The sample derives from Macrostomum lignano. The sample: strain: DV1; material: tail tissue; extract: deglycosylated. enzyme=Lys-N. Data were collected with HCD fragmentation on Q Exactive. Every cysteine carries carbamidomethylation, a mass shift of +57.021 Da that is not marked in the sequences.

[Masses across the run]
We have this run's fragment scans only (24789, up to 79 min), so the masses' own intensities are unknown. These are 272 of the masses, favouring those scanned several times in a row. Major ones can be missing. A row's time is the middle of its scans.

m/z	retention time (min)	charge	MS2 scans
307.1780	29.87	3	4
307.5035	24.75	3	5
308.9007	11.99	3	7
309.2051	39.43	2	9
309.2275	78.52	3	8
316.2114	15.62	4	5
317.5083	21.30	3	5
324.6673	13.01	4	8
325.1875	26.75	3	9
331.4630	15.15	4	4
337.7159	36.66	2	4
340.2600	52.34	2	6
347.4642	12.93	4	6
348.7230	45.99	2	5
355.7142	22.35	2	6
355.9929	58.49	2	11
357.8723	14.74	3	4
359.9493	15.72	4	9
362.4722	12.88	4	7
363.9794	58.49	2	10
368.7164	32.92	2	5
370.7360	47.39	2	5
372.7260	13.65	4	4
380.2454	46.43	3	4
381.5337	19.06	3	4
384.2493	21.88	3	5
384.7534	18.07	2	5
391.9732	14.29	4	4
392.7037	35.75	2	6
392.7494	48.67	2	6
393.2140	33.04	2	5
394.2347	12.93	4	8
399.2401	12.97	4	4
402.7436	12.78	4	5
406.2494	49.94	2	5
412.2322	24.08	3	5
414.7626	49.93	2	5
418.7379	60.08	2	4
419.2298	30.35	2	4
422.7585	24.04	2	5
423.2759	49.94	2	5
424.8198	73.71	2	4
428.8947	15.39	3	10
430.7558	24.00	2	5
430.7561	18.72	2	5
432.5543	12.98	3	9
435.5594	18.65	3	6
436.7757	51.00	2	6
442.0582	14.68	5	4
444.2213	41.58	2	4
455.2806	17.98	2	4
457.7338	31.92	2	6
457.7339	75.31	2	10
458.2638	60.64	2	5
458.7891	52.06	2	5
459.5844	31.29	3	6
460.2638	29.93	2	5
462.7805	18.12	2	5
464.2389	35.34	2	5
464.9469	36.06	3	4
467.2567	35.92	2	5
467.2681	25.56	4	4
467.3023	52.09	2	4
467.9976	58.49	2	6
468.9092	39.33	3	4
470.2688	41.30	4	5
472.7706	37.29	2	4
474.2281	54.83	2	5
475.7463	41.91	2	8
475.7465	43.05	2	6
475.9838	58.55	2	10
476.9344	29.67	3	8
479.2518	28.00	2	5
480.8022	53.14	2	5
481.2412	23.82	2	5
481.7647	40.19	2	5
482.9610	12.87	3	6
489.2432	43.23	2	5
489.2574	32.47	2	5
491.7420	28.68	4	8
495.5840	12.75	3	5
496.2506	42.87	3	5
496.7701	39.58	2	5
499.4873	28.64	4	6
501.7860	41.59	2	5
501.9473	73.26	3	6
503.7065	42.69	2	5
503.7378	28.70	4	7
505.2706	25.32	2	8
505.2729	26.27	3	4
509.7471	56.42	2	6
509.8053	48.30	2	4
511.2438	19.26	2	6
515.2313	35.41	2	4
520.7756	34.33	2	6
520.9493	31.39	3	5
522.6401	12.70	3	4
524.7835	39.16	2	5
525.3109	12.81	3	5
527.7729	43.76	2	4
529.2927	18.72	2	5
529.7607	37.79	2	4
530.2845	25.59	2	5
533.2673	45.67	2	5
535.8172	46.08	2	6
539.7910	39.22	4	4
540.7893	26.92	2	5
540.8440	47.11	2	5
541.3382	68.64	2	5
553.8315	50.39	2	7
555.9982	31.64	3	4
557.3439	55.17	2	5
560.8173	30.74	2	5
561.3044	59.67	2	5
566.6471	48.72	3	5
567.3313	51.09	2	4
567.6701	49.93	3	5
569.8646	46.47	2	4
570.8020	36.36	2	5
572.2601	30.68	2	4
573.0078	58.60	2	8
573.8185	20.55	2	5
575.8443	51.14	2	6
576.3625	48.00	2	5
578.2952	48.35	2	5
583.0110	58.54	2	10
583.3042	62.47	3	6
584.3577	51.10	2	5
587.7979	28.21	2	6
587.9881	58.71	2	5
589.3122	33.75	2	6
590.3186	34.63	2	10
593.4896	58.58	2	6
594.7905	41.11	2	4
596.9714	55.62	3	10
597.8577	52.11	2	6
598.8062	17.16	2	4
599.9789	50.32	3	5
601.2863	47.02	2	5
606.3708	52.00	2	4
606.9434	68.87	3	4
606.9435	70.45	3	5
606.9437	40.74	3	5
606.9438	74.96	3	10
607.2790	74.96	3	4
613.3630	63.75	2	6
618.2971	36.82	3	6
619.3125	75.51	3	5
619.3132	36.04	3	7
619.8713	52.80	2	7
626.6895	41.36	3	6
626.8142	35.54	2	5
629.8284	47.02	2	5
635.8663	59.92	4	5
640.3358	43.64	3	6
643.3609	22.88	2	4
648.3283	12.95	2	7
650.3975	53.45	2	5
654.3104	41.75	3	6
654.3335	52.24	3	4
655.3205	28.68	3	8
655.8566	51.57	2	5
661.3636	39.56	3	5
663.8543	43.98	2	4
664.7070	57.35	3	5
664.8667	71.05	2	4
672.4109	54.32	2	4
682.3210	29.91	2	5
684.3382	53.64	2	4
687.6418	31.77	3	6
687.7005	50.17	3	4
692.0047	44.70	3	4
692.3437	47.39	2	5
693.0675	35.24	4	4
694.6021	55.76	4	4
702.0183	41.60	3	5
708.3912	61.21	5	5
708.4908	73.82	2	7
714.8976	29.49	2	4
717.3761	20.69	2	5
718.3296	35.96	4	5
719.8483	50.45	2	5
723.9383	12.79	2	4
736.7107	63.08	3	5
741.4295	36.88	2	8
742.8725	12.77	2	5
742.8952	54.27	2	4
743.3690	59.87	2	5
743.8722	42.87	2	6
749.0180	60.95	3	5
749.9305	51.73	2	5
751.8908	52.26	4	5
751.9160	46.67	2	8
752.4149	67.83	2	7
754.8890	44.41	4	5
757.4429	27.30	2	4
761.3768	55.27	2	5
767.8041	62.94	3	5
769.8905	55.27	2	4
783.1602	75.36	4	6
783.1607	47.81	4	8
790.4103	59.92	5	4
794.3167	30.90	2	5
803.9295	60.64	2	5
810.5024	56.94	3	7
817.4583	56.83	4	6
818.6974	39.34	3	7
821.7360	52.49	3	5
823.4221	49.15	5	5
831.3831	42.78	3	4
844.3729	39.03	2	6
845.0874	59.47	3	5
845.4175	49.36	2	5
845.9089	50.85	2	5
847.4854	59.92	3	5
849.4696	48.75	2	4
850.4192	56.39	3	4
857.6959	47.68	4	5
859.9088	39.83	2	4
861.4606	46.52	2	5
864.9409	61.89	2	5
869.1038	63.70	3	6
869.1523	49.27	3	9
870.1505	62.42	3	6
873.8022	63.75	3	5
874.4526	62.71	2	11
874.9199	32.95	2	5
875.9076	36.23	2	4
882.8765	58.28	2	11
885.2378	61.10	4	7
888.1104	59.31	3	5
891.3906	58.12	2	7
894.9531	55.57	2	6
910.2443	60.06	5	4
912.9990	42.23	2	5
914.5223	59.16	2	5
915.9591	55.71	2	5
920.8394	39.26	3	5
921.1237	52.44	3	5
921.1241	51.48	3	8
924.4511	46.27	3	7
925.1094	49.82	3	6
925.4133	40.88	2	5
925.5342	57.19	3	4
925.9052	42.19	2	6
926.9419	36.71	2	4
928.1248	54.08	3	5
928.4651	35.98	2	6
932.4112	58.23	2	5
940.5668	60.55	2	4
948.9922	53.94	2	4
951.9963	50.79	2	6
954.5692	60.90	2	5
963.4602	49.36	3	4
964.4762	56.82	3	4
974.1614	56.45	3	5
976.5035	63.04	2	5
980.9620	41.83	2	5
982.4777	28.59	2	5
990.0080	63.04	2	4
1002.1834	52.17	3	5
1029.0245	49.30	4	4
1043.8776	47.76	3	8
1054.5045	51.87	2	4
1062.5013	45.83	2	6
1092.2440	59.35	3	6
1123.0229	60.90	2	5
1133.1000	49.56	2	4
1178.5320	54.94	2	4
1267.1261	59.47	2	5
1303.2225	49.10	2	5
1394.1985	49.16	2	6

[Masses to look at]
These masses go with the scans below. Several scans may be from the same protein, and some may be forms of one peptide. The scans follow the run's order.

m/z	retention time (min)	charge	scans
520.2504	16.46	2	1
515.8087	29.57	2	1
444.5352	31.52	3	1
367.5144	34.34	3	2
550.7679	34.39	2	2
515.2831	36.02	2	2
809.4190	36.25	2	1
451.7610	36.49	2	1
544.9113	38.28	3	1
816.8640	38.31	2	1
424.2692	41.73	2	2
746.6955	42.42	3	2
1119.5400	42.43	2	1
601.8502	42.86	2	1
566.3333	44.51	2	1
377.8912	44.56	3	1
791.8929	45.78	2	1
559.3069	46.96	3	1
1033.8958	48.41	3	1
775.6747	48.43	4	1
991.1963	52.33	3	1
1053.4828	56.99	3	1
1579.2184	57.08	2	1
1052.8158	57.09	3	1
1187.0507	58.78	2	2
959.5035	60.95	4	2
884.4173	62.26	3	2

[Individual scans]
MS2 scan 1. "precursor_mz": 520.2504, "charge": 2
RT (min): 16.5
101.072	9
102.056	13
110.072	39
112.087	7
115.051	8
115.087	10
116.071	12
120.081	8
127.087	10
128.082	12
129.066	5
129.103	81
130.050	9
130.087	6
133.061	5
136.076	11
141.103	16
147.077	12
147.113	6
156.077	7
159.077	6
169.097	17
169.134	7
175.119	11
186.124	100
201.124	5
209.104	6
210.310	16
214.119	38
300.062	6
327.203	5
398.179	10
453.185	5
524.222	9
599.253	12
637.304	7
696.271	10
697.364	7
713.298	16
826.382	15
Matched peaks: y1 = 133.061, y4 = 398.179, y7 = 599.253, y8 = 713.298, y9 = 826.382, b2 = 214.119, b3 = 327.203, y1-18 = 115.051, y6-18 = 524.222, y8-17 = 696.271, a2 = 186.124, internal AG-28 = 101.072, internal AG = 129.066, internal HA = 209.104, imm H = 110.072
Call: NVLNGGSHAGN, very high, 99%
Protein: Enolase (A0A1I8GJC7)

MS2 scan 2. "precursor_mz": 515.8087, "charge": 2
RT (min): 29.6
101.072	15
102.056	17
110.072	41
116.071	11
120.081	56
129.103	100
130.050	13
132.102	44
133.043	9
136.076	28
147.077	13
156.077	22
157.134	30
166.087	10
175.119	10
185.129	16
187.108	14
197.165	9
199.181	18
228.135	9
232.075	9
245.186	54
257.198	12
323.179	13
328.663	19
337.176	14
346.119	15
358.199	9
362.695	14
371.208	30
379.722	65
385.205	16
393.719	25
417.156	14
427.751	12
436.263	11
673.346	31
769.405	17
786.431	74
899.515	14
Matched peaks: y1 = 132.102, y2 = 245.186, b2 = 257.198, b6 = 673.346, b6^2 = 337.176, b7 = 786.431, b7^2 = 393.719, b8 = 899.515, b6-17^2 = 328.663, b7-17 = 769.405, b7-17^2 = 385.205, internal ACN = 346.119, internal ACNA = 417.156, imm C(cam) = 133.043
Call: KKACNALLL, very high, 99%
Protein: Enolase (A0A1I8GJC7)

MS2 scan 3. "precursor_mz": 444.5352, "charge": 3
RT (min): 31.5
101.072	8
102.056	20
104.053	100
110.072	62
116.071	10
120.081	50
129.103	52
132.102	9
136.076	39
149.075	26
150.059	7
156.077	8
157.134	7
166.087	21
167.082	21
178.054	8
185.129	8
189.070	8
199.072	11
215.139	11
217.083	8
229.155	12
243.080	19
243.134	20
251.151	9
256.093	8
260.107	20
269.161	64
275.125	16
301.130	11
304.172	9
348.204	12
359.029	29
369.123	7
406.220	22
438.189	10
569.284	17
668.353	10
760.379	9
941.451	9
Matched peaks: y1 = 132.102, y2 = 269.161, y3 = 406.220, y4 = 569.284, y5 = 668.353, y8 = 941.451, b2 = 260.107, y2-18 = 251.151, b2-17 = 243.080, internal MG = 189.070, internal SE-18 = 199.072, internal SE = 217.083, internal HH = 275.125, internal YH = 301.130, internal YHH = 438.189, imm Q = 101.072, imm E = 102.056, imm M = 104.053, imm H = 110.072, imm Y = 136.076
Call: MQMGSEVYHHL, very high, 99%
Protein: Enolase (A0A1I8GJC7)

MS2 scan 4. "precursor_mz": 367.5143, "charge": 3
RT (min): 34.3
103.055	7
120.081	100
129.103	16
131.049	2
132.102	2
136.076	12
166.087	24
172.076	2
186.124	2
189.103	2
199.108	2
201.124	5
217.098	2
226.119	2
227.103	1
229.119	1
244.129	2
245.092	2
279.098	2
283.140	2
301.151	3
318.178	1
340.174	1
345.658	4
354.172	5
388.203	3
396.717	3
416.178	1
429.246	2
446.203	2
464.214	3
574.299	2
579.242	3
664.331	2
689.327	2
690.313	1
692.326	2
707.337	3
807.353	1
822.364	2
Matched peaks: y1 = 166.087, b2 = 244.129, b3 = 301.151, b4 = 429.246, b6 = 707.337, b6^2 = 354.172, b2-18 = 226.119, b2-17 = 227.103, b3-18 = 283.140, b5-18 = 574.299, b6-18 = 689.327, b6-17 = 690.313, b6-17^2 = 345.658, internal GK = 186.124, internal DL-28 = 201.124, internal DL = 229.119, internal YD = 279.098, internal DGKY = 464.214, imm F = 120.081, imm Y = 136.076
Call: KDGKYDLDF, very high, 99%
Protein: Enolase (A0A1I8GJC7)

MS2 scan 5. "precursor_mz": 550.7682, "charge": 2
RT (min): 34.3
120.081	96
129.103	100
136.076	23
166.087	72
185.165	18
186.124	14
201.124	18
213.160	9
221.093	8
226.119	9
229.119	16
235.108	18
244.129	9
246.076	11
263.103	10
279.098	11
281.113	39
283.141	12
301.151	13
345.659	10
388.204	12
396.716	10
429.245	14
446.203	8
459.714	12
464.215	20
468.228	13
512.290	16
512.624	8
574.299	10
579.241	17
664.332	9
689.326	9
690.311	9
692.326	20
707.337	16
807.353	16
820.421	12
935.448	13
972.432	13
The same neutral mass as scan 4, in a different charge state and at about the same time. Shared peaks include scan 4's b2, b3, b4, b6 and y1.
Matched peaks: y1 = 166.087, y2 = 281.113, y8 = 972.432, b2 = 244.129, b3 = 301.151, b4 = 429.245, b6 = 707.337, b7 = 820.421, b8 = 935.448, b8^2 = 468.228, y2-18 = 263.103, b2-18 = 226.119, b3-18 = 283.141, b5-18 = 574.299, b6-18 = 689.326, b6-17 = 690.311, b6-17^2 = 345.659, b8-17^2 = 459.714, internal GK = 186.124, internal DL-28 = 201.124, internal DL = 229.119, internal YD = 279.098, internal DGKY = 464.215, imm F = 120.081, imm Y = 136.076
Call: KDGKYDLDF, very high, 99%
Protein: Enolase (A0A1I8GJC7)

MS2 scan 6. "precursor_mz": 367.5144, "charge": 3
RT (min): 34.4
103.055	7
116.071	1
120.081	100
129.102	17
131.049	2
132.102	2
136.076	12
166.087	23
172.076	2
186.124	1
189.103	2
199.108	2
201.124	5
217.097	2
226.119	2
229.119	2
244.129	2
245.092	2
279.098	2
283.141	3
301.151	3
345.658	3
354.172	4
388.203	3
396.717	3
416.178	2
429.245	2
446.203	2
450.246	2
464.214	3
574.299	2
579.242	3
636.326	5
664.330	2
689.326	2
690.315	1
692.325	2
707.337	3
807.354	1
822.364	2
The same precursor as scan 4 and at about the same time. Recurring here: that scan's b2, b3, b4, b6, b6^2 and y1.
Matched peaks: y1 = 166.087, b2 = 244.129, b3 = 301.151, b4 = 429.245, b6 = 707.337, b6^2 = 354.172, b2-18 = 226.119, b3-18 = 283.141, b5-18 = 574.299, b6-18 = 689.326, b6-17 = 690.315, b6-17^2 = 345.658, internal GK = 186.124, internal DL-28 = 201.124, internal DL = 229.119, internal YD = 279.098, internal DGKY = 464.214, imm F = 120.081, imm Y = 136.076
Call: KDGKYDLDF, very high, 99%
Protein: Enolase (A0A1I8GJC7)

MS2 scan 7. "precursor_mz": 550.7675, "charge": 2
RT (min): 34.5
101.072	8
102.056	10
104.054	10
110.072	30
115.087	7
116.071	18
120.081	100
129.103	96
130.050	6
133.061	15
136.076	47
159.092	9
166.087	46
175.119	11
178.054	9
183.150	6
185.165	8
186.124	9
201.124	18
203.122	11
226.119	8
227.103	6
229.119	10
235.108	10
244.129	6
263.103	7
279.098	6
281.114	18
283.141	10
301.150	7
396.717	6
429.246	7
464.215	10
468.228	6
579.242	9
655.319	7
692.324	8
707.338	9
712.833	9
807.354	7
The same neutral mass as scan 4, in a different charge state and at about the same time. Recurring here: scan 4's b2, b3, b4, b6 and y1.
Matched peaks: y1 = 166.087, y2 = 281.114, b2 = 244.129, b3 = 301.150, b4 = 429.246, b6 = 707.338, b8^2 = 468.228, y2-18 = 263.103, b2-18 = 226.119, b2-17 = 227.103, b3-18 = 283.141, internal GK = 186.124, internal DL-28 = 201.124, internal DL = 229.119, internal YD = 279.098, internal DGKY = 464.215, imm F = 120.081, imm Y = 136.076
Call: KDGKYDLDF, very high, 99%
Protein: Enolase (A0A1I8GJC7)

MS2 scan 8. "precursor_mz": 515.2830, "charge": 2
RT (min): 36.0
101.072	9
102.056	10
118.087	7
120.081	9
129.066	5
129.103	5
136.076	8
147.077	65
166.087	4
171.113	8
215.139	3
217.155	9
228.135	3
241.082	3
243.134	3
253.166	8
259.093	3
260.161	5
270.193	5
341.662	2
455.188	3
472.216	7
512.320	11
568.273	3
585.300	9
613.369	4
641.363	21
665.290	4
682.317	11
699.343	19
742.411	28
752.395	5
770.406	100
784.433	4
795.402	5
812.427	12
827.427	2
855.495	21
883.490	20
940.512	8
Matched peaks: y2 = 147.077, y3 = 260.161, b2 = 270.193, b4 = 512.320, b5 = 641.363, b6 = 770.406, b7 = 883.490, b8 = 940.512, y2-18 = 129.066, b2-17 = 253.166, b6-18 = 752.395, a5 = 613.369, a6 = 742.411, a7 = 855.495, internal LG = 171.113, internal IE-28 = 215.139, internal EE-18 = 241.082, internal IE = 243.134, internal EE = 259.093, imm E = 102.056
Call: LRIEEELGA, very high, 99%
Protein: Enolase (A0A1I8GJC7)

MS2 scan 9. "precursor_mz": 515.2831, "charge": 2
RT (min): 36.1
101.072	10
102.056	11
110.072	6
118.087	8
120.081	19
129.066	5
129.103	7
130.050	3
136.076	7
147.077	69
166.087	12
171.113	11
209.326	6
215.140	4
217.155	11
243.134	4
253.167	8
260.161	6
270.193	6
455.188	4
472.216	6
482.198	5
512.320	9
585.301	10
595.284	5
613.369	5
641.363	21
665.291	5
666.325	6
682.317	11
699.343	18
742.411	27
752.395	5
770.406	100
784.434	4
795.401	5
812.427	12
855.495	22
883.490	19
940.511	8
The same precursor as scan 8 and at about the same time. Recurring here: scan 8's b2, b4, b5, b6, b7, b8, y2 and y3.
Matched peaks: y2 = 147.077, y3 = 260.161, b2 = 270.193, b4 = 512.320, b5 = 641.363, b6 = 770.406, b7 = 883.490, b8 = 940.511, y2-18 = 129.066, b2-17 = 253.167, b6-18 = 752.395, a5 = 613.369, a6 = 742.411, a7 = 855.495, internal LG = 171.113, internal IE-28 = 215.140, internal IE = 243.134, imm E = 102.056
Call: LRIEEELGA, very high, 99%
Protein: Enolase (A0A1I8GJC7)

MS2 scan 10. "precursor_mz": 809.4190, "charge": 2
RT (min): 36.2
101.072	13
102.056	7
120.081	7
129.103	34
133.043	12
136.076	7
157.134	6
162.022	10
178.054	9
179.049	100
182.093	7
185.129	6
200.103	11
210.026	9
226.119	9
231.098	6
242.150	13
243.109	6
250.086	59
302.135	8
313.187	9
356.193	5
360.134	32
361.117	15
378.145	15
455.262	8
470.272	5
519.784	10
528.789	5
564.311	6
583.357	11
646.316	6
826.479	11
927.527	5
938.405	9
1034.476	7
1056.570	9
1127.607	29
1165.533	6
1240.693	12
Matched peaks: y1 = 179.049, y2 = 250.086, y3 = 378.145, b4 = 470.272, b5 = 583.357, b8 = 826.479, b9 = 927.527, b10 = 1056.570, b10^2 = 528.789, b11 = 1127.607, b11^2 = 564.311, b12 = 1240.693, y3-18 = 360.134, y3-17 = 361.117, b9-18^2 = 455.262, b10-18^2 = 519.784, internal AI-28 = 157.134, internal AI = 185.129, internal QA = 200.103, internal TE = 231.098, internal QI = 242.150, internal NQ = 243.109, internal TEA = 302.135, internal AIQ = 313.187, internal NQI = 356.193, imm Q = 101.072, imm E = 102.056, imm C(cam) = 133.043
Call: KVNQIGSVTEAIQAC, very high, 99%
Protein: Enolase (A0A1I8GJC7)

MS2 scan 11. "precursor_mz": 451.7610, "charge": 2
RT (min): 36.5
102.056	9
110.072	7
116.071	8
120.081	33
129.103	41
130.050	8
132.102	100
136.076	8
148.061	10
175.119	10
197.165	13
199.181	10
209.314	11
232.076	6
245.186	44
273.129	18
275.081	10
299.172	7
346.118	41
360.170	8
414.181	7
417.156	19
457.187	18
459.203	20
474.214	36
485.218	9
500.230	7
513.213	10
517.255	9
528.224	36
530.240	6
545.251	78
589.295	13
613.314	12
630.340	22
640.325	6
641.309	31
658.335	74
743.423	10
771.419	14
Relative to scan 2, the neutral mass is about 128.10 Da lighter. Shared peaks include that scan's y1 and y2. Moved by the same mass, divided by the ion's charge: scan 2's b6 to 545.251 (b5 here), b6^2 to 273.129 (b5^2 here), b7 to 658.335 (b6 here), b8 to 771.419 (b7 here).
Matched peaks: y1 = 132.102, y2 = 245.186, b3 = 360.170, b4 = 474.214, b5 = 545.251, b5^2 = 273.129, b6 = 658.335, b7 = 771.419, b4-17 = 457.187, b5-17 = 528.224, b6-18 = 640.325, b6-17 = 641.309, a5 = 517.255, a6 = 630.340, a7 = 743.423, internal AC = 232.076, internal CN = 275.081, internal NAL = 299.172, internal ACN = 346.118, internal ACNA = 417.156, internal CNAL = 459.203
Call: KACNALLL, very high, 99%
Protein: Enolase (A0A1I8GJC7)

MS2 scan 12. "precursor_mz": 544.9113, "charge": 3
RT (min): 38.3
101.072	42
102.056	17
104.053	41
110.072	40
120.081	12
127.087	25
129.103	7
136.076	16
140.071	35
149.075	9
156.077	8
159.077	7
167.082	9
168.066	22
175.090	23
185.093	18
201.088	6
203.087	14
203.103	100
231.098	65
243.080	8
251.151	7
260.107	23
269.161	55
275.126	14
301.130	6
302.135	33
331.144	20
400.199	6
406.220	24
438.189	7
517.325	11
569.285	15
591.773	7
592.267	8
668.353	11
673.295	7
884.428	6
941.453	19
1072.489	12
Relative to scan 3, this peptide measures about 301.13 Da heavier. The peaks in common include that scan's y2, y3, y4, y5 and y8.
Matched peaks: y2 = 269.161, y3 = 406.220, y4 = 569.285, y5 = 668.353, y7 = 884.428, y8 = 941.453, y9 = 1072.489, b2 = 231.098, b3 = 302.135, y2-18 = 251.151, y10-18^2 = 591.773, y10-17^2 = 592.267, a2 = 203.103, internal AM-28 = 175.090, internal EA = 201.088, internal AM = 203.087, internal MQ = 260.107, internal HH = 275.126, internal YH = 301.130, internal AMQ = 331.144, internal VYH = 400.199, internal YHH = 438.189, imm Q = 101.072, imm E = 102.056, imm M = 104.053, imm H = 110.072, imm Y = 136.076
Call: TEAMQMGSEVYHHL, very high, 99%
Protein: Enolase (A0A1I8GJC7)

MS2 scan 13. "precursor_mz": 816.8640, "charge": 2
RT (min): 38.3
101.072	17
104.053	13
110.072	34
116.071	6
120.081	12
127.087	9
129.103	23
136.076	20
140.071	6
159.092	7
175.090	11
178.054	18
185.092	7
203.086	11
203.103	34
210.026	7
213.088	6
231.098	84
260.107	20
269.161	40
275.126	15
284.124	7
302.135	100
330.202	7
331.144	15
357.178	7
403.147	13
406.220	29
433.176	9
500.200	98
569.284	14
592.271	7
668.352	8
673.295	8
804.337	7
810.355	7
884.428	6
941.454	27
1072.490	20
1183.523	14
Same neutral mass as scan 12, in a different charge state and at about the same time. The peaks in common include that scan's b3, y2, y3, y4, y5, y7, y8 and y9.
Matched peaks: y2 = 269.161, y3 = 406.220, y4 = 569.284, y5 = 668.352, y7 = 884.428, y8 = 941.454, y9 = 1072.490, b2 = 231.098, b3 = 302.135, b4 = 433.176, y10-17 = 1183.523, y10-17^2 = 592.271, b2-18 = 213.088, b3-18 = 284.124, a2 = 203.103, internal AM-28 = 175.090, internal AM = 203.086, internal MQ = 260.107, internal HH = 275.126, internal AMQ = 331.144, imm Q = 101.072, imm M = 104.053, imm H = 110.072, imm Y = 136.076
Call: TEAMQMGSEVYHHL, very high, 99%
Protein: Enolase (A0A1I8GJC7)

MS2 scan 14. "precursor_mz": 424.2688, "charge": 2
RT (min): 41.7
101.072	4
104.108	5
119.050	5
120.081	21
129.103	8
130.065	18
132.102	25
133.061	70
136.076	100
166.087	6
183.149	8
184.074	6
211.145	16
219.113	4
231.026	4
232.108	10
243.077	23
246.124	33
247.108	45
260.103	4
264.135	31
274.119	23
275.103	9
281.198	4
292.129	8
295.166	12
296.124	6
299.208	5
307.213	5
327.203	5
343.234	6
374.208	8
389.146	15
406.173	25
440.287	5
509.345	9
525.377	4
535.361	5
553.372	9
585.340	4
Matched peaks: y1 = 132.102, y2 = 295.166, b3 = 343.234, b4 = 440.287, b5 = 553.372, b5-18 = 535.361, a5 = 525.377, internal PLY = 374.208, imm Y = 136.076
Call: KTIPLYL, moderate, 70%
Protein: Enolase (A0A1I8GJC7), if the peptide is right

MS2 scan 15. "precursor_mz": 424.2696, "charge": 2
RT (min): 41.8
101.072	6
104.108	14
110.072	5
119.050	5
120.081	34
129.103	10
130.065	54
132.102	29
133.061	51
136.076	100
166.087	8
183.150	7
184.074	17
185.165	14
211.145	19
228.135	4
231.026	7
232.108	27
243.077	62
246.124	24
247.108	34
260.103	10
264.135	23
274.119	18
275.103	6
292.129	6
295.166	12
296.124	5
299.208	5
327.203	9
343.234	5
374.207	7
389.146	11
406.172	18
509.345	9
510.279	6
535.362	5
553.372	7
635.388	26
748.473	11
Matched peaks: y1 = 132.102, y2 = 295.166, b3 = 343.234, b5 = 553.372, b5-18 = 535.362, internal PLY = 374.207, imm Y = 136.076
Call: KTIPLYL, low, 45%
Protein: Enolase (A0A1I8GJC7), if the peptide is right

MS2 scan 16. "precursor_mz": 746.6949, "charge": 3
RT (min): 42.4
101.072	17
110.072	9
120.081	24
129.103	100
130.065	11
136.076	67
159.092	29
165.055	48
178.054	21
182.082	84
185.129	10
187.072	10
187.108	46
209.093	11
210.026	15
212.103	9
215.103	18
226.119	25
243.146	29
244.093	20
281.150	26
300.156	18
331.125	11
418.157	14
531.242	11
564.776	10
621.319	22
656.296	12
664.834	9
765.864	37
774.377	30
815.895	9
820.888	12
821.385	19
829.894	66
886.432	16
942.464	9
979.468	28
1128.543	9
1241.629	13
Matched peaks: y1 = 182.082, y2 = 281.150, b2 = 243.146, b6 = 656.296, b9 = 942.464, b10 = 1128.543, b10^2 = 564.776, b11 = 1241.629, b11^2 = 621.319, b12^2 = 664.834, b14^2 = 765.864, b15^2 = 829.894, b16^2 = 886.432, b18^2 = 979.468, b2-17 = 226.119, b15-18^2 = 820.888, b15-17^2 = 821.385, internal LA = 185.129, internal AD = 187.072, internal DV-28 = 187.108, internal NP = 212.103, internal DV = 215.103, internal DQ = 244.093, internal LAD = 300.156, internal SDQ = 331.125, internal SSDQ = 418.157, imm Q = 101.072, imm Y = 136.076, imm W = 159.092
Call: KNPNSDKSAWLSSDQLADVY, very high, 99%
Protein: Enolase (A0A1I8GJC7)

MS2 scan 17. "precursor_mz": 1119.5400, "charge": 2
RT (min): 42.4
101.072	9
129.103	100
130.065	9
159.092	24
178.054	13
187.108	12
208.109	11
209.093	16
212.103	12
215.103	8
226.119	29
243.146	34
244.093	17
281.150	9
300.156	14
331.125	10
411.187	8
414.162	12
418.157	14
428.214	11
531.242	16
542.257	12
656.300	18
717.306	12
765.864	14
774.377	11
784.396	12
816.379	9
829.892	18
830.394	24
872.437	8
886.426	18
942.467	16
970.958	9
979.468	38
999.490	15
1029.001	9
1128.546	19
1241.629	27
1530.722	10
The same neutral mass as scan 16, at another charge and at about the same time. Recurring here: that scan's b6, b9, b10, b11, b14^2, b15^2, b18^2 and y2.
Matched peaks: y2 = 281.150, b2 = 243.146, b6 = 656.300, b7 = 784.396, b9 = 942.467, b10 = 1128.546, b11 = 1241.629, b14 = 1530.722, b14^2 = 765.864, b15^2 = 829.892, b18^2 = 979.468, b19^2 = 1029.001, b2-17 = 226.119, b18-17^2 = 970.958, internal DV-28 = 187.108, internal NP = 212.103, internal DV = 215.103, internal DQ = 244.093, internal LAD = 300.156, internal SDQ = 331.125, internal PNSD = 414.162, internal SSDQ = 418.157, internal DQLA = 428.214, internal PNSDK = 542.257, imm Q = 101.072, imm W = 159.092, b15^2 13C = 830.394
Call: KNPNSDKSAWLSSDQLADVY, very high, 99%
Protein: Enolase (A0A1I8GJC7)

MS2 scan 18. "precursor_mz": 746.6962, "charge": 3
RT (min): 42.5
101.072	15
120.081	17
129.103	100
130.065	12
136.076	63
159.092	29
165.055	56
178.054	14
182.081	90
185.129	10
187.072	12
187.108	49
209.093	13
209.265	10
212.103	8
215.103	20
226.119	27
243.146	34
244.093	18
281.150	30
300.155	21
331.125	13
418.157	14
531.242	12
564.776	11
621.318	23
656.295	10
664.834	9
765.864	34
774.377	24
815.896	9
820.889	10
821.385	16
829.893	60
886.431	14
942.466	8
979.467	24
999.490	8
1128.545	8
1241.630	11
The same neutral mass as scan 17, at another charge and at about the same time. Recurring here: that scan's b6, b9, b10, b11, b14^2, b15^2, b18^2 and y2.
Matched peaks: y1 = 182.081, y2 = 281.150, b2 = 243.146, b6 = 656.295, b9 = 942.466, b10 = 1128.545, b10^2 = 564.776, b11 = 1241.630, b11^2 = 621.318, b12^2 = 664.834, b14^2 = 765.864, b15^2 = 829.893, b16^2 = 886.431, b18^2 = 979.467, b2-17 = 226.119, b15-18^2 = 820.889, b15-17^2 = 821.385, internal LA = 185.129, internal AD = 187.072, internal DV-28 = 187.108, internal NP = 212.103, internal DV = 215.103, internal DQ = 244.093, internal LAD = 300.155, internal SDQ = 331.125, internal SSDQ = 418.157, imm Q = 101.072, imm Y = 136.076, imm W = 159.092
Call: KNPNSDKSAWLSSDQLADVY, very high, 99%
Protein: Enolase (A0A1I8GJC7)

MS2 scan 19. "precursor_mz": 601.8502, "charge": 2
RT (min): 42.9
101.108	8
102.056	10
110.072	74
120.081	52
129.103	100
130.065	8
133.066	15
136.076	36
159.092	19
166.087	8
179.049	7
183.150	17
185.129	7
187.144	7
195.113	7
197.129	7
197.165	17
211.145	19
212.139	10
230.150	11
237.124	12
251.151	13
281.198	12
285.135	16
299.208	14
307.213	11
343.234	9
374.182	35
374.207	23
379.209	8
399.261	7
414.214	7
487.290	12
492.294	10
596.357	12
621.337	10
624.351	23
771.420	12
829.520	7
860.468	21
Matched peaks: y2 = 237.124, y3 = 374.182, y7 = 860.468, b2 = 230.150, b3 = 343.234, b7 = 829.520, b2-18 = 212.139, a1 = 101.108, internal PLY = 374.207, internal YLH = 414.214, internal IPLY = 487.290, internal PLYLH = 624.351, internal PLYLHF = 771.420, imm H = 110.072, imm F = 120.081, imm Y = 136.076
Call: KTIPLYLHFA, moderate, 70%
Protein: Enolase (A0A1I8GJC7), if the peptide is right

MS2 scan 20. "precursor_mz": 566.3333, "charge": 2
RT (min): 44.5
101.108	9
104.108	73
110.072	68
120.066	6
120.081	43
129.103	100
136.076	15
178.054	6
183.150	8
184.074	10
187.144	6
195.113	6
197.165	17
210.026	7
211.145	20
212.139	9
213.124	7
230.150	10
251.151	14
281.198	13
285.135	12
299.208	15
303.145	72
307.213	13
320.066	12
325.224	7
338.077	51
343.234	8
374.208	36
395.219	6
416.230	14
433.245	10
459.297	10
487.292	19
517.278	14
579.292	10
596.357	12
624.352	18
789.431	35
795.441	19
Matched peaks: y2 = 303.145, y3 = 416.230, y4 = 579.292, y6 = 789.431, y6^2 = 395.219, b2 = 230.150, b3 = 343.234, y2-18 = 285.135, b2-18 = 212.139, b2-17 = 213.124, b3-18 = 325.224, a1 = 101.108, internal PLY = 374.208, internal IPLY = 487.292, internal PLYLH = 624.352, imm H = 110.072, imm F = 120.081, imm Y = 136.076
Call: KTIPLYLHF, very high, 99%
Protein: Enolase (A0A1I8GJC7)

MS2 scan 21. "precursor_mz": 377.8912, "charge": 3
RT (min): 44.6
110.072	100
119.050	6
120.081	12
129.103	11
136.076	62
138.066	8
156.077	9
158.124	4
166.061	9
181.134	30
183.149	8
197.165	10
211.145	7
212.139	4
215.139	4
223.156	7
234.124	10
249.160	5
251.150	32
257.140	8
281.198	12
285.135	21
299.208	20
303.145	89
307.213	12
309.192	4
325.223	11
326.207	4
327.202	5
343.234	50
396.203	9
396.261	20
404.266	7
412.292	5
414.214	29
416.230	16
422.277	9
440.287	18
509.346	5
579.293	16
Same neutral mass as scan 20, at another charge and at about the same time. Shared peaks include that scan's b3, y2, y3 and y4.
Matched peaks: y2 = 303.145, y3 = 416.230, y4 = 579.293, b3 = 343.234, b4 = 440.287, y2-18 = 285.135, b2-18 = 212.139, b3-18 = 325.223, b3-17 = 326.207, b4-18 = 422.277, a4 = 412.292, internal IP-28 = 183.149, internal IP = 211.145, internal TI = 215.139, internal LH-28 = 223.156, internal LH = 251.150, internal YLH = 414.214, imm H = 110.072, imm F = 120.081, imm Y = 136.076
Call: KTIPLYLHF, very high, 99%
Protein: Enolase (A0A1I8GJC7)

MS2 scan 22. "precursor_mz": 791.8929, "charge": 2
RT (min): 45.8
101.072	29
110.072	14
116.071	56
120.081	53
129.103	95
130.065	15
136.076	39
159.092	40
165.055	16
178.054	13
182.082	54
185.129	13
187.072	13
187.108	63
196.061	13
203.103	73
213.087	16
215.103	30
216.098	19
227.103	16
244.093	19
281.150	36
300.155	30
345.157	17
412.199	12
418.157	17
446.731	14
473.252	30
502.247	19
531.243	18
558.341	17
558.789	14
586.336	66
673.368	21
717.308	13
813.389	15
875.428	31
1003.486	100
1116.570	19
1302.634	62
Compared with scan 16, the neutral mass is about 655.29 Da lighter. Shared peaks include that scan's y1 and y2. Moved by the same mass, divided by the ion's charge: that scan's b10 to 473.252 (b4 here), b11 to 586.336 (b5 here), b15^2 to 502.247 (b9^2 here), b16^2 to 558.789 (b10^2 here).
Matched peaks: y1 = 182.082, y2 = 281.150, b4 = 473.252, b5 = 586.336, b6 = 673.368, b8 = 875.428, b9 = 1003.486, b9^2 = 502.247, b10 = 1116.570, b10^2 = 558.789, b12 = 1302.634, a5 = 558.341, internal LA = 185.129, internal AD = 187.072, internal DV-28 = 187.108, internal DV = 215.103, internal DQ-28 = 216.098, internal DQ = 244.093, internal LAD = 300.155, internal SAW = 345.157, internal SSDQ = 418.157, imm Q = 101.072, imm Y = 136.076, imm W = 159.092
Call: KSAWLSSDQLADVY, very high, 99%
Protein: Enolase (A0A1I8GJC7)

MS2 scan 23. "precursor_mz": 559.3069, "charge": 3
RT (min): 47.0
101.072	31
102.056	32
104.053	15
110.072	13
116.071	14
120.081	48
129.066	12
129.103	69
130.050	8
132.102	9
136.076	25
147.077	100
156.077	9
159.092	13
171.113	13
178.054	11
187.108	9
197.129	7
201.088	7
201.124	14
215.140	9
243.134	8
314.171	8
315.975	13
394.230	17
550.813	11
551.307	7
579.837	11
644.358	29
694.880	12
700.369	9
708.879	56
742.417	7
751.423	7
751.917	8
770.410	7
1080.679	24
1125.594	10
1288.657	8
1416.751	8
Matched peaks: y2 = 147.077, b9^2 = 579.837, b10^2 = 644.358, b11 = 1416.751, b11^2 = 708.879, y2-18 = 129.066, b11-17^2 = 700.369, imm Q = 101.072, imm E = 102.056, imm Y = 136.076
Call: KYNQLLRIEEELGA, high, 90%
Protein: Enolase (A0A1I8GJC7)

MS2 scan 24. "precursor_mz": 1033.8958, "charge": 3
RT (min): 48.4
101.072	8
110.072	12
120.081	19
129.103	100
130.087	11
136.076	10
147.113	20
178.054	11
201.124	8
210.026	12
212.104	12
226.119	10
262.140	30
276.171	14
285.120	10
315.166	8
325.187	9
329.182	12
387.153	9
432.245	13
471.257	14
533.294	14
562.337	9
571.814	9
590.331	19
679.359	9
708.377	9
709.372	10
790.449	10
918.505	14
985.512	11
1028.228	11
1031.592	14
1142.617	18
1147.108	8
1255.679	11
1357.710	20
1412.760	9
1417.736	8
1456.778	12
Matched peaks: y1 = 147.113, y2 = 262.140, y4 = 432.245, y5 = 533.294, y10 = 1142.617, y10^2 = 571.814, y12 = 1357.710, y12^2 = 679.359, y13 = 1456.778, y18^2 = 985.512, y23^2 = 1255.679, y27^2 = 1412.760, b2 = 276.171, b6 = 590.331, b8 = 790.449, b9 = 918.505, b10 = 1031.592, b14 = 1417.736, b14^2 = 709.372, y1-18 = 129.103, y1-17 = 130.087, y21-17^2 = 1147.108, a6 = 562.337, p-17^3 = 1028.228, internal SI = 201.124, internal NP = 212.104, internal VTN = 315.166, internal SIQ = 329.182, internal VGDD = 387.153, imm Q = 101.072, imm F = 120.081
Call: KFTGGVSIQIVGDDLLVTNPERVQTGIDK, very high, 99%
Protein: Enolase (A0A1I8GJC7)

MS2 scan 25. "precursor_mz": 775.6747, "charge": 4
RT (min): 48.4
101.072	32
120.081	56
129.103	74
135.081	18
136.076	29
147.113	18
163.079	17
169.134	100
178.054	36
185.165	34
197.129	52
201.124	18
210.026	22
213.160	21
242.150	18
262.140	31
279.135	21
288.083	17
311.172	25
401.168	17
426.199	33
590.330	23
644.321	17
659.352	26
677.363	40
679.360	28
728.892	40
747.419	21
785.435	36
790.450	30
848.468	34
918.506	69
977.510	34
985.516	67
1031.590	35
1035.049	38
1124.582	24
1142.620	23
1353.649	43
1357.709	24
Same neutral mass as scan 24, in a different charge state and at about the same time. Recurring here: that scan's b9, b10, y1, y2, y10, y12, y12^2 and y18^2.
Matched peaks: y1 = 147.113, y2 = 262.140, y10 = 1142.620, y12 = 1357.709, y12^2 = 679.360, y13^2 = 728.892, y14^2 = 785.435, y18^2 = 985.516, y19^2 = 1035.049, b6 = 590.330, b7 = 677.363, b8 = 790.450, b9 = 918.506, b10 = 1031.590, y1-18 = 129.103, y6-17 = 644.321, b7-18 = 659.352, internal IV-28 = 185.165, internal SI = 201.124, internal IV = 213.160, internal IQ = 242.150, internal GDD = 288.083, internal GDDL = 401.168, imm Q = 101.072, imm F = 120.081
Call: KFTGGVSIQIVGDDLLVTNPERVQTGIDK, high, 90%
Protein: Enolase (A0A1I8GJC7)

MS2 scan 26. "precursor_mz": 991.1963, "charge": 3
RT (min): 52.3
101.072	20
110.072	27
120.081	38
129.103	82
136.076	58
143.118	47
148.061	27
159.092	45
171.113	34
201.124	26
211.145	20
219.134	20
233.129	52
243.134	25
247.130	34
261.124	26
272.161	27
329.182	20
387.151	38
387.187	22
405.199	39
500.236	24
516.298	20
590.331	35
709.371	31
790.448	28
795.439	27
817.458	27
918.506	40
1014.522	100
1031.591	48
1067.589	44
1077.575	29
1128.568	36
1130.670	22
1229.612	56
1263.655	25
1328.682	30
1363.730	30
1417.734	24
Compared with scan 24, the neutral mass is about 128.10 Da lighter. The peaks in common include that scan's b6, b8, b9, b10, b14 and b14^2. Shifted by that mass: that scan's y5 to 405.199 (y4 here), y10 to 1014.522 (y9 here), y12 to 1229.612 (y11 here), y13 to 1328.682 (y12 here).
Matched peaks: y2 = 247.130, y4 = 405.199, y9 = 1014.522, y10 = 1128.568, y11 = 1229.612, y12 = 1328.682, b6 = 590.331, b8 = 790.448, b9 = 918.506, b10 = 1031.591, b10^2 = 516.298, b14 = 1417.734, b14^2 = 709.371, y4-18 = 387.187, internal GI-28 = 143.118, internal GI = 171.113, internal SI = 201.124, internal TGI = 272.161, internal SIQ = 329.182, internal VGDD = 387.151, imm Q = 101.072, imm F = 120.081
Call: KFTGGVSIQIVGDDLLVTNPERVQTGID, high, 90%
Protein: Enolase (A0A1I8GJC7)

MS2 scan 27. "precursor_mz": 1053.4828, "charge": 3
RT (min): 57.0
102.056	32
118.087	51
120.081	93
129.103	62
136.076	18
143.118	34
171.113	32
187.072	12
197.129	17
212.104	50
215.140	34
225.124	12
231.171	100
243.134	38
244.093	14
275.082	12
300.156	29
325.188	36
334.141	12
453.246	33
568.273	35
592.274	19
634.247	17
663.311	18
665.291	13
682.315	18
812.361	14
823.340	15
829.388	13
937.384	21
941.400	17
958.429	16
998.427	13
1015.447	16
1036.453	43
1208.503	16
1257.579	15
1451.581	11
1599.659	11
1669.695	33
Matched peaks: y1 = 118.087, y2 = 231.171, b5 = 592.274, b6 = 663.311, b7 = 823.340, b8 = 937.384, b9 = 1036.453, b11 = 1208.503, b14 = 1451.581, b16 = 1669.695, internal GL-28 = 143.118, internal GL = 171.113, internal DA = 187.072, internal PN = 212.104, internal LE-28 = 215.140, internal LE-18 = 225.124, internal LE = 243.134, internal QD = 244.093, internal CN = 275.082, internal EGL = 300.156, internal PNI = 325.188, internal FEG = 334.141, internal PNIQ = 453.246, internal PNIQD = 568.273, internal PNIQDN = 682.315, imm E = 102.056, imm F = 120.081, imm Y = 136.076
Call: KYGQDACNVGDEGGFAPNIQDNFEGLELV picked at isotope +2, high, 85%
Protein: Enolase (A0A1I8GJC7)

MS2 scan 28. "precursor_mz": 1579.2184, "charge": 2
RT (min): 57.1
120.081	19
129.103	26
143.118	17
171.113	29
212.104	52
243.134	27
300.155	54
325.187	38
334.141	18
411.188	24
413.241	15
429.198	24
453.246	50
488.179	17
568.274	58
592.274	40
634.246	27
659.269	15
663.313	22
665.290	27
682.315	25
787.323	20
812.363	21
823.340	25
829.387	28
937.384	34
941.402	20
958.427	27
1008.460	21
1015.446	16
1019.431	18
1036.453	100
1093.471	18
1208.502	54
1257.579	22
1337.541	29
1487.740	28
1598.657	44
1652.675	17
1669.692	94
Matched peaks: y13 = 1487.740, b5 = 592.274, b6 = 663.313, b7 = 823.340, b8 = 937.384, b9 = 1036.453, b10 = 1093.471, b11 = 1208.502, b12 = 1337.541, b15 = 1598.657, b16 = 1669.692, b9-17 = 1019.431, b16-17 = 1652.675, a9 = 1008.460, internal GL-28 = 143.118, internal GL = 171.113, internal PN = 212.104, internal LE = 243.134, internal EGL = 300.155, internal PNI = 325.187, internal FEG = 334.141, internal GLEL = 413.241, internal EGLE = 429.198, internal PNIQ = 453.246, internal PNIQD = 568.274, internal PNIQDN = 682.315, imm F = 120.081
Call: KYGQDACNVGDEGGFAPNIQDNFEGLELV picked at isotope +1, high, 90%
Protein: Enolase (A0A1I8GJC7)

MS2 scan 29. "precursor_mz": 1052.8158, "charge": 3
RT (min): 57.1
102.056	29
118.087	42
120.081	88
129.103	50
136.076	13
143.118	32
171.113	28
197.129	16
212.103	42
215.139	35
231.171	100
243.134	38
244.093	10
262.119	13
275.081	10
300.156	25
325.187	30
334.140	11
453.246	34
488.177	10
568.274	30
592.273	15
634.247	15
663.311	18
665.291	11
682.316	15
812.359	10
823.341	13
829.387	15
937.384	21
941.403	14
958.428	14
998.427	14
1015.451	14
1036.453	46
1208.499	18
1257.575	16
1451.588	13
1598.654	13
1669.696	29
Matched peaks: y1 = 118.087, y2 = 231.171, b5 = 592.273, b6 = 663.311, b7 = 823.341, b8 = 937.384, b9 = 1036.453, b11 = 1208.499, b14 = 1451.588, b15 = 1598.654, b16 = 1669.696, internal GL-28 = 143.118, internal GL = 171.113, internal PN = 212.103, internal LE-28 = 215.139, internal LE = 243.134, internal QD = 244.093, internal NF = 262.119, internal CN = 275.081, internal EGL = 300.156, internal PNI = 325.187, internal FEG = 334.140, internal PNIQ = 453.246, internal PNIQD = 568.274, internal PNIQDN = 682.316, imm E = 102.056, imm F = 120.081, imm Y = 136.076
Call: KYGQDACNVGDEGGFAPNIQDNFEGLELV, high, 90%
Protein: Enolase (A0A1I8GJC7)

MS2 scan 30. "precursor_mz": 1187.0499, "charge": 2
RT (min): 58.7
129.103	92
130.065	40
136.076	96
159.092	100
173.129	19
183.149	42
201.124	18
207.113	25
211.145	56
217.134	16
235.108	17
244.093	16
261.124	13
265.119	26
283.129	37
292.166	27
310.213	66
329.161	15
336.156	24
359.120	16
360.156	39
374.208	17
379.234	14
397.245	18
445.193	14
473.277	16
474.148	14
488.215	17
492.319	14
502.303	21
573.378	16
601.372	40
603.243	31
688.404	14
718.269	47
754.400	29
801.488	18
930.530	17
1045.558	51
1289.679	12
Matched peaks: y2 = 283.129, b2 = 292.166, b4 = 502.303, b5 = 601.372, b6 = 688.404, b7 = 801.488, b8 = 930.530, b9 = 1045.558, b11 = 1289.679, y2-18 = 265.119, y3-18 = 336.156, a5 = 573.378, internal PIV = 310.213, internal WAA = 329.161, internal DQD = 359.120, internal DPF = 360.156, internal YPI = 374.208, internal PIVS = 397.245, internal SIED = 445.193, internal YPIV = 473.277, internal DQDD = 474.148, internal PFDQ = 488.215, internal PFDQD = 603.243, internal PFDQDD = 718.269, imm Y = 136.076, imm W = 159.092
Call: KYPIVSIEDPFDQDDWAAYT, high, 90%
Protein: Enolase (A0A1I8GJC7)

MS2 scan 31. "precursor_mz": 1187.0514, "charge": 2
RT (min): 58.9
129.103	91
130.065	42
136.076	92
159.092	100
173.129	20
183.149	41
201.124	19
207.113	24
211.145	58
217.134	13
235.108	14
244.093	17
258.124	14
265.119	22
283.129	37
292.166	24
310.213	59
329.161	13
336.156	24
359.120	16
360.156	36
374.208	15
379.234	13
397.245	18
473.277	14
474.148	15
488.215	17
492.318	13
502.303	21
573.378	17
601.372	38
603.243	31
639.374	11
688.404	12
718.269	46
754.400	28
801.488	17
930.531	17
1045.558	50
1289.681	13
The same precursor as scan 30 and at about the same time. The peaks in common include scan 30's b4, b5, b6, b7, b8, b9, b11 and y2.
Matched peaks: y2 = 283.129, b2 = 292.166, b4 = 502.303, b5 = 601.372, b6 = 688.404, b7 = 801.488, b8 = 930.531, b9 = 1045.558, b11 = 1289.681, y2-18 = 265.119, y3-18 = 336.156, a5 = 573.378, internal PIV = 310.213, internal WAA = 329.161, internal DQD = 359.120, internal DPF = 360.156, internal YPI = 374.208, internal PIVS = 397.245, internal YPIV = 473.277, internal DQDD = 474.148, internal PFDQ = 488.215, internal PFDQD = 603.243, internal PIVSIE = 639.374, internal PFDQDD = 718.269, imm Y = 136.076, imm W = 159.092
Call: KYPIVSIEDPFDQDDWAAYT, high, 90%
Protein: Enolase (A0A1I8GJC7)

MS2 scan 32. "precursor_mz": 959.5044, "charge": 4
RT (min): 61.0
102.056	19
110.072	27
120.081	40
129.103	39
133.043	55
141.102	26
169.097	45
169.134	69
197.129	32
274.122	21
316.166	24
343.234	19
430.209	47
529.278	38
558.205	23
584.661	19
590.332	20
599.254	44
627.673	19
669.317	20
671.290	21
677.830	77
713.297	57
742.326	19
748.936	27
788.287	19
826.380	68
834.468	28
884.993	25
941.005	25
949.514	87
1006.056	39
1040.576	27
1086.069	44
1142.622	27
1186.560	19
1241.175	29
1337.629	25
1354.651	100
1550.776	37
Matched peaks: y7 = 599.254, y8 = 713.297, y9 = 826.380, y12 = 1186.560, y14 = 1354.651, y14^2 = 677.830, y16 = 1550.776, b3 = 343.234, b13^2 = 748.936, b15^2 = 834.468, b16^2 = 884.993, b16^3 = 590.332, b17^2 = 949.514, b18^2 = 1006.056, b19^2 = 1086.069, b20^2 = 1142.622, y14-17 = 1337.629, y14-17^2 = 669.317, b17-17^2 = 941.005, internal PA-28 = 141.102, internal PA = 169.097, internal PV-28 = 169.134, internal PV = 197.129, internal IC = 274.122, internal PAF = 316.166, internal PAFN = 430.209, internal PAFNV = 529.278, imm E = 102.056, imm H = 110.072, imm F = 120.081, imm C(cam) = 133.043
Call: KTIPLYLHFAQLAGNTEICLPVPAFNVLNGGSHAGN picked at isotope +1, high, 90%
Protein: Enolase (A0A1I8GJC7)

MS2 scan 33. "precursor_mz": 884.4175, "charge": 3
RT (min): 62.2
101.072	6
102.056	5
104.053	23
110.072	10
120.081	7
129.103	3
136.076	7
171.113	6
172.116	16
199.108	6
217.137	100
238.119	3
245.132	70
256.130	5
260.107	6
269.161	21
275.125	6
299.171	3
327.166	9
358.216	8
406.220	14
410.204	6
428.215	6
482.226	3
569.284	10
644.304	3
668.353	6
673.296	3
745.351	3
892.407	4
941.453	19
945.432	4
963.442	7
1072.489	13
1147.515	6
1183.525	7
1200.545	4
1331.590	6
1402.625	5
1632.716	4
Compared with scan 13, the neutral mass is about 1018.52 Da heavier. Recurring here: scan 13's y2, y3, y4, y5, y8 and y9.
Matched peaks: y2 = 269.161, y3 = 406.220, y4 = 569.284, y5 = 668.353, y8 = 941.453, y9 = 1072.489, y10 = 1200.545, y11 = 1331.590, y12 = 1402.625, y14 = 1632.716, y21^2 = 1147.515, b2 = 245.132, b3 = 358.216, y10-17 = 1183.525, a2 = 217.137, internal PT-28 = 171.113, internal PT = 199.108, internal PTG-18 = 238.119, internal PTG = 256.130, internal MQ = 260.107, internal HH = 275.125, internal PTGA = 327.166, internal PTGAT = 428.215, imm Q = 101.072, imm E = 102.056, imm M = 104.053, imm H = 110.072, imm F = 120.081, imm Y = 136.076
Call: MILPTGATSFTEAMQMGSEVYHHL, very high, 99%
Protein: Enolase (A0A1I8GJC7)

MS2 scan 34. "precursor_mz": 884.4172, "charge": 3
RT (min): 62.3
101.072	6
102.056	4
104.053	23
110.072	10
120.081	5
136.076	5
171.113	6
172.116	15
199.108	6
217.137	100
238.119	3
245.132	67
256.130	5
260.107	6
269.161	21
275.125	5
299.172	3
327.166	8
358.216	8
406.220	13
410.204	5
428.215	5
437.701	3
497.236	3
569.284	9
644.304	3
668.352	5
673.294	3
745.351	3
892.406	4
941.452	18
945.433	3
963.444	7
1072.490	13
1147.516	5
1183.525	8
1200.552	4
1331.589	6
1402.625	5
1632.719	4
Same precursor as scan 33 and at about the same time. The peaks in common include that scan's y5, y8, y9, y10, y11, y12, y14 and y21^2.
Matched peaks: y2 = 269.161, y3 = 406.220, y4 = 569.284, y5 = 668.352, y8 = 941.452, y9 = 1072.490, y10 = 1200.552, y11 = 1331.589, y12 = 1402.625, y14 = 1632.719, y21^2 = 1147.516, b2 = 245.132, b3 = 358.216, y10-17 = 1183.525, a2 = 217.137, internal PT-28 = 171.113, internal PT = 199.108, internal PTG-18 = 238.119, internal PTG = 256.130, internal MQ = 260.107, internal HH = 275.125, internal PTGA = 327.166, internal PTGAT = 428.215, imm Q = 101.072, imm E = 102.056, imm M = 104.053, imm H = 110.072, imm F = 120.081, imm Y = 136.076
Call: MILPTGATSFTEAMQMGSEVYHHL, very high, 99%
Protein: Enolase (A0A1I8GJC7)

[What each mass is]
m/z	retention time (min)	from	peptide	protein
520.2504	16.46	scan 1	NVLNGGSHAGN	Enolase (A0A1I8GJC7)
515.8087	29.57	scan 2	KKACNALLL	Enolase (A0A1I8GJC7)
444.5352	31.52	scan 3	MQMGSEVYHHL	Enolase (A0A1I8GJC7)
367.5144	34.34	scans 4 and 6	KDGKYDLDF	Enolase (A0A1I8GJC7)
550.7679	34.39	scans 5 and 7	KDGKYDLDF	Enolase (A0A1I8GJC7)
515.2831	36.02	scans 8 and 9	LRIEEELGA	Enolase (A0A1I8GJC7)
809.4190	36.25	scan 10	KVNQIGSVTEAIQAC	Enolase (A0A1I8GJC7)
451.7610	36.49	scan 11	KACNALLL	Enolase (A0A1I8GJC7)
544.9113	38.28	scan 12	TEAMQMGSEVYHHL	Enolase (A0A1I8GJC7)
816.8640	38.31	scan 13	TEAMQMGSEVYHHL	Enolase (A0A1I8GJC7)
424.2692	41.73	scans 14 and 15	KTIPLYL (uncertain)	Enolase (A0A1I8GJC7), if the peptide is right
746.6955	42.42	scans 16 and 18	KNPNSDKSAWLSSDQLADVY	Enolase (A0A1I8GJC7)
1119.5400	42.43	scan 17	KNPNSDKSAWLSSDQLADVY	Enolase (A0A1I8GJC7)
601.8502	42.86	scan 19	KTIPLYLHFA (uncertain)	Enolase (A0A1I8GJC7), if the peptide is right
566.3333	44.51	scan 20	KTIPLYLHF	Enolase (A0A1I8GJC7)
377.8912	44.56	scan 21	KTIPLYLHF	Enolase (A0A1I8GJC7)
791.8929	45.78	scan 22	KSAWLSSDQLADVY	Enolase (A0A1I8GJC7)
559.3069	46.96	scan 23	KYNQLLRIEEELGA	Enolase (A0A1I8GJC7)
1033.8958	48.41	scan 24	KFTGGVSIQIVGDDLLVTNPERVQTGIDK	Enolase (A0A1I8GJC7)
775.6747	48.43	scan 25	KFTGGVSIQIVGDDLLVTNPERVQTGIDK	Enolase (A0A1I8GJC7)
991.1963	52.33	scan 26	KFTGGVSIQIVGDDLLVTNPERVQTGID	Enolase (A0A1I8GJC7)
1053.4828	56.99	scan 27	KYGQDACNVGDEGGFAPNIQDNFEGLELV picked at isotope +2	Enolase (A0A1I8GJC7)
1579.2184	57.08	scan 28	KYGQDACNVGDEGGFAPNIQDNFEGLELV picked at isotope +1	Enolase (A0A1I8GJC7)
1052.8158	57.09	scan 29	KYGQDACNVGDEGGFAPNIQDNFEGLELV	Enolase (A0A1I8GJC7)
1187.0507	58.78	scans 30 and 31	KYPIVSIEDPFDQDDWAAYT	Enolase (A0A1I8GJC7)
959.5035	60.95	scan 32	KTIPLYLHFAQLAGNTEICLPVPAFNVLNGGSHAGN picked at isotope +1	Enolase (A0A1I8GJC7)
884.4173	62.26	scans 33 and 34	MILPTGATSFTEAMQMGSEVYHHL	Enolase (A0A1I8GJC7)

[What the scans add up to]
- Scans 1, 2, 3, 4, 5, 6, 7, 8, 9, 10, 11, 12, 13, 16, 17, 18, 20, 21, 22, 23, 24, 25, 26, 27, 28, 29, 30, 31, 32, 33 and 34: 18 peptides of Enolase (A0A1I8GJC7). These scans cover residues 125-160, 168-191, 198-226, 252-280, 286-357 and 406-419 of its 433 residues. Scans 14, 15 and 19 may belong here too.